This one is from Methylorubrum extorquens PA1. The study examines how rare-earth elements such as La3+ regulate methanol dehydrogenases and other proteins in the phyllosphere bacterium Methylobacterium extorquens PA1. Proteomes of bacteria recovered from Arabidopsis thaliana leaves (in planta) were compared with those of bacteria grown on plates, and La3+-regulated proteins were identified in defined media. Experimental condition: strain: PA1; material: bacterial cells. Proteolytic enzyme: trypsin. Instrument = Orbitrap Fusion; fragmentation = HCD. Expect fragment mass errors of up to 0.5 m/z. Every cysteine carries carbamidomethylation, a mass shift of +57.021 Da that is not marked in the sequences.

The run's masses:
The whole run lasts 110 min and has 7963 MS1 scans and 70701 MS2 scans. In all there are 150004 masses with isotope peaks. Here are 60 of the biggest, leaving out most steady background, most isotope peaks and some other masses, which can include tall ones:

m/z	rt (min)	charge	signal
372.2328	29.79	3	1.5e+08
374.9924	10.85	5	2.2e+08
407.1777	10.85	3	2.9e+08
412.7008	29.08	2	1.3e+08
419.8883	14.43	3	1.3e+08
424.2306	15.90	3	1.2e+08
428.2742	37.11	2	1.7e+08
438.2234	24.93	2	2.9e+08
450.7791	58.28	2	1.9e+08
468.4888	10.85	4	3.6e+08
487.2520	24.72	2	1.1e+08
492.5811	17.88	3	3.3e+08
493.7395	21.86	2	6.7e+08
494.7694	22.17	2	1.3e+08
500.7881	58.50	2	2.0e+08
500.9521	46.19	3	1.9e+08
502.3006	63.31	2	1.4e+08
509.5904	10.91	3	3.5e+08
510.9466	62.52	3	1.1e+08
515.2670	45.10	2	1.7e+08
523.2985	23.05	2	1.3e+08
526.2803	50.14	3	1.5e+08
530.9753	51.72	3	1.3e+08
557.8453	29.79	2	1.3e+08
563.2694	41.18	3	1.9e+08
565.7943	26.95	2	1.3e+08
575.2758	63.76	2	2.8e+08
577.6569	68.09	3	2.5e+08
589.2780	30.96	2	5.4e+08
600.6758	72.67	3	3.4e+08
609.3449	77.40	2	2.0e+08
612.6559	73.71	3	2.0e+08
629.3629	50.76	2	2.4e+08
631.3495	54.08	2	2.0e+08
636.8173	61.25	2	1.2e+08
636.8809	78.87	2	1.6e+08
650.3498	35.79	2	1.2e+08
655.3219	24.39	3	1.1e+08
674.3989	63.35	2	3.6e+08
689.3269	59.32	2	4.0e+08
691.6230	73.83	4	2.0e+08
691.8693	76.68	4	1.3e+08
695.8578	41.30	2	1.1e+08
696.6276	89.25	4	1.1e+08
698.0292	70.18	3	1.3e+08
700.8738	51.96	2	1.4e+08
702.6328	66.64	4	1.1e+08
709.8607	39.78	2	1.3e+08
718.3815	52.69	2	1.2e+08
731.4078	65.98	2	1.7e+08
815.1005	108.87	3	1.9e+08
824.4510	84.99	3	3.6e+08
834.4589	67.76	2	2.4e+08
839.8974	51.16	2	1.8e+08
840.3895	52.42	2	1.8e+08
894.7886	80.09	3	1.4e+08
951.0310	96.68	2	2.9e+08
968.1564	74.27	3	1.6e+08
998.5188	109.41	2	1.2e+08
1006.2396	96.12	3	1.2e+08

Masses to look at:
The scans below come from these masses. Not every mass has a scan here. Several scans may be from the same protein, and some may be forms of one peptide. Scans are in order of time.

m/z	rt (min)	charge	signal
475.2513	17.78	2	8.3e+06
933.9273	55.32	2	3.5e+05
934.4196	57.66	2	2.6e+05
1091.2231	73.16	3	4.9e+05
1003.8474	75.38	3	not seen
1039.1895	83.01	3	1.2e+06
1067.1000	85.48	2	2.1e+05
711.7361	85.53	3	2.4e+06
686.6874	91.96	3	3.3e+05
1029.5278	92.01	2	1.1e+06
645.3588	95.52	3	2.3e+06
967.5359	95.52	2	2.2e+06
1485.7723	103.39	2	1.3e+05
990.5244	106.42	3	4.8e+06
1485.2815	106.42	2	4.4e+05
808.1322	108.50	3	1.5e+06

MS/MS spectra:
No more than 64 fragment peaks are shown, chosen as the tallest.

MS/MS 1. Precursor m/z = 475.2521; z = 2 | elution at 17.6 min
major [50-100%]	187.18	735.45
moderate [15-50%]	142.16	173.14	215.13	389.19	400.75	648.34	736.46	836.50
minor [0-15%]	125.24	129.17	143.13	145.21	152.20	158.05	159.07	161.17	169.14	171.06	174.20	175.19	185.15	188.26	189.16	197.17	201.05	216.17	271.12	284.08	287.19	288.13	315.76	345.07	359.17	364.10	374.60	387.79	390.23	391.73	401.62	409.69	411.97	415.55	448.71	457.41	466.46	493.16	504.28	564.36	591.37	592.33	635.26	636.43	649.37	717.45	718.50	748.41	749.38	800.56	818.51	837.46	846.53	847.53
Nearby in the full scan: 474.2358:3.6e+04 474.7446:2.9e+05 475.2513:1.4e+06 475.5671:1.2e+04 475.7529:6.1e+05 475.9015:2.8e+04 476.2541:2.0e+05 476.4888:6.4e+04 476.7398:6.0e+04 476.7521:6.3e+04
Assigned peaks:
175.19 y1 +R
389.19 y3 +TL
504.28 y4 +D
591.37 y5 +S
648.34 y6 +G
735.45 y7 +S
836.50 y8 +T
215.13 b2 +LT
359.17 b4 +SG
271.12 y2-NH3
717.45 y7-H2O
818.51 y8-H2O
197.17 b2-H2O
284.08 b3-H2O
187.18 a2
390.23 y3 M+1
592.33 y5 M+1
649.37 y6 M+1
718.50 y7-H2O M+1
736.46 y7 M+1
837.46 y8 M+1
Putative IDs:
1. LTSGSDTLR, probability 99%

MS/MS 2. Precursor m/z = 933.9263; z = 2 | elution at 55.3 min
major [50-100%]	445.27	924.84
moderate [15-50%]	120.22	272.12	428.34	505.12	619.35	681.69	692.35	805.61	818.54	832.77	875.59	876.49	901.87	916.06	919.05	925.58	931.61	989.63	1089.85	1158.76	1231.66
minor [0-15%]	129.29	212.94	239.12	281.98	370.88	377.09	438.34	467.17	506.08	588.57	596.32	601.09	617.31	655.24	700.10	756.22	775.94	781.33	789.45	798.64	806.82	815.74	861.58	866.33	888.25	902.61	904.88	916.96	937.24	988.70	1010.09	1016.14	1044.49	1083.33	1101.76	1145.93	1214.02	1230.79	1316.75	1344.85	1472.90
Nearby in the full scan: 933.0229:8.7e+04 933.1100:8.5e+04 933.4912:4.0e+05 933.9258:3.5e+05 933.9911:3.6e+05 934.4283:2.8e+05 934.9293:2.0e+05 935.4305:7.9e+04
Assigned peaks:
445.27 y4
617.31 y6 +GD
818.54 y8 +SN
931.61 y9 +I
1044.49 y10 +L
1158.76 y11 +N
1316.75 y13 +GT
789.45 y15^2+ +FN
129.29 y1-H2O
428.34 y4-NH3
272.12 b3-H2O
692.35 b7-NH3
805.61 b8-H2O
924.84 precursor-H2O^2+
120.22 F immonium
Putative IDs:
1. DSSFNGTNLISNGDPSNK, probability 99%

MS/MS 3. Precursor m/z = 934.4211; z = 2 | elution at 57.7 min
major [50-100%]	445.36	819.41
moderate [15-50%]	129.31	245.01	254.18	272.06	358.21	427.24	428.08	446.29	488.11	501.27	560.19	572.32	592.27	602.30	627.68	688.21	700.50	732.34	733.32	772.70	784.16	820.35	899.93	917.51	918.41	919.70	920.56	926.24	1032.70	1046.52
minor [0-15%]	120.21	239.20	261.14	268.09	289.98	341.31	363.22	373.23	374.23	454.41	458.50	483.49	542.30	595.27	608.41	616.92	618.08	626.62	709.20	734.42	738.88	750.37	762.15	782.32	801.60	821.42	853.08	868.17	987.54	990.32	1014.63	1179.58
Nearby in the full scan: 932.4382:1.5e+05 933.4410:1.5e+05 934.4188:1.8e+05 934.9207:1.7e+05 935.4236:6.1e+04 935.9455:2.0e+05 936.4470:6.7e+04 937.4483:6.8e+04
Assigned peaks:
261.14 y2 +NK
445.36 y4 +PS
560.19 y5 +D
732.34 y7 +N[Deamidated]G
819.41 y8 +S
289.98 b3 +DSS
608.41 b6 +FNG
709.20 b7 +T
427.24 y4-H2O
542.30 y5-H2O
272.06 b3-H2O
120.21 F immonium
446.29 y4 M+1
820.35 y8 M+1
Putative IDs:
1. DSSFNGTNLISN[Deamidated]GDPSNK, probability 95%

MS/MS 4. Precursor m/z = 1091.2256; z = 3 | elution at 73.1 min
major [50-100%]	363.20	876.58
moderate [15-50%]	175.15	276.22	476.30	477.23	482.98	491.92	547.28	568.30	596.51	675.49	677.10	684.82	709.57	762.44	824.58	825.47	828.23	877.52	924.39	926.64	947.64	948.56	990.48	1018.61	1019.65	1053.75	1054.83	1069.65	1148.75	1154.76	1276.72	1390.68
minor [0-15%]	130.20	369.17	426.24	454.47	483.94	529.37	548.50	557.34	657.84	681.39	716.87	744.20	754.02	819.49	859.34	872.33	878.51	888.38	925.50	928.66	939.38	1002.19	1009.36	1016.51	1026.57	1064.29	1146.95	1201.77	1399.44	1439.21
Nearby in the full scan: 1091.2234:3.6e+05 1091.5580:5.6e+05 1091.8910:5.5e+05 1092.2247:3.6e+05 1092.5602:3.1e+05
Assigned peaks:
175.15 y1 +R
276.22 y2 +T
363.20 y3 +S
476.30 y4 +L
547.28 y5 +A
675.49 y6 +Q
762.44 y7 +S
876.58 y8 +N
947.64 y9 +A
1018.61 y10 +A
1276.72 y12 +EE
1390.68 y13 +N
596.51 b5
709.57 b6 +L
824.58 b7 +D
491.92 b9^2+ +TG
1053.75 b10 +A
529.37 y5-H2O
825.47 b7 M+1
877.52 y8 M+1
Putative IDs:
1. RLVNILDTGASNLTNADLNEEAANSQALSTR, probability 99%

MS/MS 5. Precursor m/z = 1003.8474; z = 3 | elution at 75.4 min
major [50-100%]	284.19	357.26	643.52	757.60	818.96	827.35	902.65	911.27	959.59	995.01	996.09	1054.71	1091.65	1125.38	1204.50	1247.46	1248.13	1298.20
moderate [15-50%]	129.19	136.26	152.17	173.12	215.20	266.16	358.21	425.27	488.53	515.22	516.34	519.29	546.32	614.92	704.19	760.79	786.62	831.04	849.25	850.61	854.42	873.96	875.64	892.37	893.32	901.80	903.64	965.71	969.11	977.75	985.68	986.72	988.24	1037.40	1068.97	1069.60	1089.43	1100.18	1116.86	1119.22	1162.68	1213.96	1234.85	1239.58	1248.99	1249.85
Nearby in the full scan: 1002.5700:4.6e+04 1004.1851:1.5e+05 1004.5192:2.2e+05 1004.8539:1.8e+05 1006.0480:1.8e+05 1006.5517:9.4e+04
Assigned peaks:
519.29 y5
875.64 y8 +DIK
1091.65 y10 +DT
1204.50 y11 +L
911.27 y17^2+
1054.71 y20^2+ +TAN[Deamidated]
1298.20 y26^2+
215.20 b2 +LT
516.34 b5 +SIT
129.19 y1-H2O
546.32 y15^3+ or y10^2+
Putative IDs:
1. LTSITGNSGATAN[Deamidated]GQGNFLLDTDIKGTLTK, probability 40%
2. LTSITGNSGATANGQGN[Deamidated]FLLDTDIKGTLTK, probability 40%

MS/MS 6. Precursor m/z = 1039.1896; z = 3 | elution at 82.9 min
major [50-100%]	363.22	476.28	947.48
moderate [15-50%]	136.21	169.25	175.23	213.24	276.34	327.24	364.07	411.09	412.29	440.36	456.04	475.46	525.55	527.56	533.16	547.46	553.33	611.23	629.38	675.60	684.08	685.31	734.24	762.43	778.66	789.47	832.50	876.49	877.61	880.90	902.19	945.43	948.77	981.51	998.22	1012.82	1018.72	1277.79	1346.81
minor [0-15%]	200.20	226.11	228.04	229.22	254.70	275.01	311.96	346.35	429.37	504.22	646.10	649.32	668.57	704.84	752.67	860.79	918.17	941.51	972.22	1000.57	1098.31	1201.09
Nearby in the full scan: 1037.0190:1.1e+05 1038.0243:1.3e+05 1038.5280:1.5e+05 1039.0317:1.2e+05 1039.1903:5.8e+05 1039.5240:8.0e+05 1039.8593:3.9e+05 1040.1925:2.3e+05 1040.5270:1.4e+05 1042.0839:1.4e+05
Against scan 4, the neutral mass is about 156.11 Da lighter. Recurring here: scan 4's y3, y4, y5, y6, y7, y8, y9 and y10. Moved by the same mass: scan 4's b5 to 440.36 (b4 here), b6 to 553.33 (b5 here), b7 to 668.57 (b6 here).
Assigned peaks:
175.23 y1 +R
276.34 y2 +T
363.22 y3 +S
476.28 y4 +L
547.46 y5 +A
675.60 y6 +Q
762.43 y7 +S
876.49 y8 +N
947.48 y9 +A
1018.72 y10 +A
213.24 b2 +LV
327.24 b3 +N
440.36 b4 +I
553.33 b5 +L
668.57 b6 +D
412.29 a4
752.67 y14^2+ or b7-NH3
1000.57 y10-H2O or y19-H2O^2+
364.07 y3 M+1
877.61 y8 M+1
Putative IDs:
1. LVNILDTGASNLTNADLNEEAANSQALSTR, probability 99%

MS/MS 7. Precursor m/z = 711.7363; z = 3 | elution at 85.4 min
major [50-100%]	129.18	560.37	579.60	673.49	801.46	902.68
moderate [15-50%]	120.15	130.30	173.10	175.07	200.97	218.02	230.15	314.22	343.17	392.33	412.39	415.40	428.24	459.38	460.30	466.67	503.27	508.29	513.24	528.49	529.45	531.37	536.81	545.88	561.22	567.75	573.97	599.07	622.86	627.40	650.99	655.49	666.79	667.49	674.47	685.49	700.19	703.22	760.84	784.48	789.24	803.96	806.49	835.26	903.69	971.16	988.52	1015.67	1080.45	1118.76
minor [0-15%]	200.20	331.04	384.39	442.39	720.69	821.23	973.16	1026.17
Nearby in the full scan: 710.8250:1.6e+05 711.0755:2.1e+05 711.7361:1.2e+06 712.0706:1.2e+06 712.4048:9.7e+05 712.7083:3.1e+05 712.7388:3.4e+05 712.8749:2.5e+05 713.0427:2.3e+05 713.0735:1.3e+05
Assigned peaks:
459.38 y4
230.15 y4^2+
560.37 y5 +T
673.49 y6 +I
801.46 y7 +Q
902.68 y8 +T
1015.67 y9 +L
508.29 y9^2+
200.20 b2 +AK
384.39 b4 +LA
513.24 b5 +E
503.27 b9^2+
1118.76 b10 +L
666.79 b12^2+ +LT
129.18 y1-H2O
314.22 y3-NH3
655.49 y6-H2O
784.48 y7-NH3
561.22 y5 M+1
674.47 y6 M+1
903.69 y8 M+1
Putative IDs:
1. AKLAEQYNSLLTQITQLAK, probability 99%

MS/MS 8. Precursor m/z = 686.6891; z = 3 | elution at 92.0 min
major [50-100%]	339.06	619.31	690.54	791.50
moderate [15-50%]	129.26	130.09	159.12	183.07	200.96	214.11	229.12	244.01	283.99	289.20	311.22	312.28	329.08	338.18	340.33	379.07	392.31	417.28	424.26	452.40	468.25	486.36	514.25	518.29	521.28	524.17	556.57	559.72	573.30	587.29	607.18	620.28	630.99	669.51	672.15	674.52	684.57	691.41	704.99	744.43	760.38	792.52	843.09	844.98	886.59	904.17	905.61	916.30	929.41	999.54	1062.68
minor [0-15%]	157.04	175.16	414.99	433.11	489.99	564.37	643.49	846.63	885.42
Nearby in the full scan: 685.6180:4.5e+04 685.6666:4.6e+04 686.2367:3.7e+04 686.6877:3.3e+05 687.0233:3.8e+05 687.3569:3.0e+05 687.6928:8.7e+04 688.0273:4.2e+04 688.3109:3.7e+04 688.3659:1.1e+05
Assigned peaks:
175.16 y1 +R
289.20 y2 +N
417.28 y3 +Q
518.29 y4 +T
619.31 y5 +T
690.54 y6 +A
791.50 y7 +T
1062.68 y10 +SAL
760.38 y14^2+
339.06 b3 +[Gln->pyro-Glu]-QNL
452.40 b4 +L
885.42 b17^2+
886.59 y8-H2O
521.28 b5-H2O
489.99 b9-H2O^2+
311.22 a3
620.28 y5 M+1
691.41 y6 M+1
792.52 y7 M+1
Putative IDs:
1. [Gln->pyro-Glu]-QNLLSLQDTSALTATTQNR, probability 99%

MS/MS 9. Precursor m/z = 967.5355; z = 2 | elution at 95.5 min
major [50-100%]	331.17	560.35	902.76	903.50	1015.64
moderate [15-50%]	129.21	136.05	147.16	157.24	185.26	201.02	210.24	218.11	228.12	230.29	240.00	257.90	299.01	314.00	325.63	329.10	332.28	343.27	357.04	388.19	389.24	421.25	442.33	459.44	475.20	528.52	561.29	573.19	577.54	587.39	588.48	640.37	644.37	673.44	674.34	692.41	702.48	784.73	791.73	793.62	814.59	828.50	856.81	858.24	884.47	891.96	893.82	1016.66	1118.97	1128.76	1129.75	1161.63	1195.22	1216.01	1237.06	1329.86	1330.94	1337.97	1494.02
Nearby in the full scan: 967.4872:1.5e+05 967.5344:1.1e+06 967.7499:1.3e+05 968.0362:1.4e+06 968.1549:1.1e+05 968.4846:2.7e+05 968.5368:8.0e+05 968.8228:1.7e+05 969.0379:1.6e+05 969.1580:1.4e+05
Relative to scan 7, this peptide measures about 199.13 Da lighter. Recurring here: scan 7's y4, y5, y6, y8 and y9. Shifted by that mass: that scan's b4 to 185.26 (b2 here), b5 to 314.00 (b3 here).
Assigned peaks:
147.16 y1 +K
218.11 y2 +A
331.17 y3 +L
459.44 y4 +Q
560.35 y5 +T
673.44 y6 +I
902.76 y8 +TQ
1015.64 y9 +L
1128.76 y10 +L
1216.01 y11 +S
1329.86 y12 +N
185.26 b2 +LA
314.00 b3 +E
442.33 b4 +Q
129.21 y1-H2O
884.47 y8-H2O
587.39 b5-H2O
588.48 b5-NH3
702.48 b6-NH3
157.24 a2
136.05 Y immonium
561.29 y5 M+1
674.34 y6 M+1
1016.66 y9 M+1
1330.94 y12 M+1
Putative IDs:
1. LAEQYNSLLTQITQLAK, probability 99%

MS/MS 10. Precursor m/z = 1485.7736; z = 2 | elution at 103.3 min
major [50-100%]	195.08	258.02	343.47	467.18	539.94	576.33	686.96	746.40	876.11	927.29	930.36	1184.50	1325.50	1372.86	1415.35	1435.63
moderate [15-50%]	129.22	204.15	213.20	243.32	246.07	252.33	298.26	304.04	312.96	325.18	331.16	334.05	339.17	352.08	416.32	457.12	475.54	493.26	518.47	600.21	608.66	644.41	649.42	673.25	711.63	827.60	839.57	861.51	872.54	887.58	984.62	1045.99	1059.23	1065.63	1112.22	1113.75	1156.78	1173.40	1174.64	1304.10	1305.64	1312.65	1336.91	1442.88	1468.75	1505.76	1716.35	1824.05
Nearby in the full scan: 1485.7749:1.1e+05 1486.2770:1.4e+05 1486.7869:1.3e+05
Assigned peaks:
475.54 y4
576.33 y5 +T
746.40 y7 +GI
1442.88 y14
304.04 b3 +STD
644.41 b7
872.54 b9 +LD
129.22 y1-H2O
Putative IDs:
1. STDLGGLLDGISN[Deamidated]GVQAIQAANQGITSIQK, probability 70%
2. STDLGGLLDGISNGVQ[Deamidated]AIQAANQGITSIQK, probability 5%

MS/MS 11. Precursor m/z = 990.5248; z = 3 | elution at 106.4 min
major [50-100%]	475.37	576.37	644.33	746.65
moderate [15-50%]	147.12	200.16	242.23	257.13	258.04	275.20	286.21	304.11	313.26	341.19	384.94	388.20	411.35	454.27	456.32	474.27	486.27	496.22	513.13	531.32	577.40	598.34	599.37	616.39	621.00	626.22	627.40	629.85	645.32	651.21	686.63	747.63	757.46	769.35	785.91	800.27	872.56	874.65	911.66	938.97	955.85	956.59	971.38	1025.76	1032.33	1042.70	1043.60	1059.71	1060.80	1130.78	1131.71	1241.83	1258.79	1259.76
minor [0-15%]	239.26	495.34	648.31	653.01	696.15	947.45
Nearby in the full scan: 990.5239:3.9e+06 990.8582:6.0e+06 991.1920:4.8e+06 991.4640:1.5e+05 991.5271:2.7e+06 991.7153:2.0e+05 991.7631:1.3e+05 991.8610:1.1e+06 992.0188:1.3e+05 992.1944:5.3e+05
Assigned peaks:
147.12 y1 +K
275.20 y2 +Q
388.20 y3 +I
475.37 y4 +S
576.37 y5 +T
746.65 y7 +GI
874.65 y8 +Q
1059.71 y10 +AN
1130.78 y11 +A
1258.79 y12 +Q
629.85 y12^2+
686.63 y13^2+ +I
785.91 y15^2+ +QA
304.11 b3 +STD
474.27 b5 +LG
531.32 b6 +G
644.33 b7 +L
757.46 b8 +L
872.56 b9 +D
1042.70 b11 +GI
800.27 b17^2+
286.21 b3-H2O
456.32 b5-H2O
616.39 a7
911.66 b19-H2O^2+ or b10-H2O
955.85 b20^2+ or y19-H2O^2+
577.40 y5 M+1
645.32 b7 M+1
747.63 y7 M+1
1131.71 y11 M+1
1259.76 y12 M+1
Putative IDs:
1. STDLGGLLDGISNGVQAIQAANQGITSIQK, probability 99%

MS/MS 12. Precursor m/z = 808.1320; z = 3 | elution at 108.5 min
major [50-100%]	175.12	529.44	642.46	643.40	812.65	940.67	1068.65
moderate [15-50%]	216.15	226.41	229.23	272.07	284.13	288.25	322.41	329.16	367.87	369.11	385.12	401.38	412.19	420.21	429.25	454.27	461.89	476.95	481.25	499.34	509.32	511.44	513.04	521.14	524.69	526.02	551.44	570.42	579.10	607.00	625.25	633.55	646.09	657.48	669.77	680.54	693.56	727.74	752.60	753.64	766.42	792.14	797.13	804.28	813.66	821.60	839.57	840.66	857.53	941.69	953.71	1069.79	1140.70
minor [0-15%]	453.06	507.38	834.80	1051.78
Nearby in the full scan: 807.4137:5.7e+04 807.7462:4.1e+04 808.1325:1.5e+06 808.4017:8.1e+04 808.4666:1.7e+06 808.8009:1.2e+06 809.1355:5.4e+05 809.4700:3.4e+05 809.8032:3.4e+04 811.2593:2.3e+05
Assigned peaks:
175.12 y1 +R
288.25 y2 +L
401.38 y3 +L
529.44 y4 +Q
642.46 y5 +L
812.65 y7 +GI
940.67 y8 +Q
1068.65 y9 +Q
570.42 y10^2+ +A
216.15 b2 +QS
329.16 b3 +L
499.34 b5 +GI
657.48 b7 +SA
857.53 b9 +LS
834.80 b17^2+
511.44 y4-H2O
633.55 b13-H2O^2+
797.13 b16-H2O^2+
953.71 y18-H2O^2+ or b10-NH3
813.66 y7 M+1
941.69 y8 M+1
1069.79 y9 M+1
Putative IDs:
1. QSLGISALSLANQAQQGILQLLR, probability 99%

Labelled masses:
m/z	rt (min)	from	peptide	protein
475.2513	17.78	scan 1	LTSGSDTLR	Flagellin (B7KRS6)
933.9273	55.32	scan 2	DSSFNGTNLISNGDPSNK	Flagellin (B7KRS6)
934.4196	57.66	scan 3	DSSFNGTNLISN[Deamidated]GDPSNK	Flagellin (B7KRS6)
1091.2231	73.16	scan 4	RLVNILDTGASNLTNADLNEEAANSQALSTR	Flagellin (B7KRS6)
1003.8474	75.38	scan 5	LTSITGNSGATAN[Deamidated]GQGNFLLDTDIKGTLTK (only a guess)	Flagellin (B7KRS6), if the peptide is right
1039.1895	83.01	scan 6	LVNILDTGASNLTNADLNEEAANSQALSTR	Flagellin (B7KRS6)
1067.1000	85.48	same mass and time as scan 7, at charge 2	AKLAEQYNSLLTQITQLAK	Flagellin (B7KRS6)
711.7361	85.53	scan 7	AKLAEQYNSLLTQITQLAK	Flagellin (B7KRS6)
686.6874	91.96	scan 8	[Gln->pyro-Glu]-QNLLSLQDTSALTATTQNR	Flagellin (B7KRS6)
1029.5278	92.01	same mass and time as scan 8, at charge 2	[Gln->pyro-Glu]-QNLLSLQDTSALTATTQNR	Flagellin (B7KRS6)
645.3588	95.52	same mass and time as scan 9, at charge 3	LAEQYNSLLTQITQLAK	Flagellin (B7KRS6)
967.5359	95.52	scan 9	LAEQYNSLLTQITQLAK	Flagellin (B7KRS6)
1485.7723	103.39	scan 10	STDLGGLLDGISN[Deamidated]GVQAIQAANQGITSIQK (uncertain)	Flagellin (B7KRS6), if the peptide is right
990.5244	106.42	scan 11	STDLGGLLDGISNGVQAIQAANQGITSIQK	Flagellin (B7KRS6)
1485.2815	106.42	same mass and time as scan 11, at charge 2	STDLGGLLDGISNGVQAIQAANQGITSIQK	Flagellin (B7KRS6)
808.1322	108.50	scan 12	QSLGISALSLANQAQQGILQLLR	Flagellin (B7KRS6)

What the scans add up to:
- Scans 1, 2, 3, 4, 6, 7, 8, 9, 11 and 12: 9 peptides of Flagellin (Mchl_1408, B7KRS6, Methylorubrum extorquens). These scans cover residues 13-31, 58-87, 223-259, 316-324 and 346-399 of its 399 residues. Scans 5 and 10 may belong here too.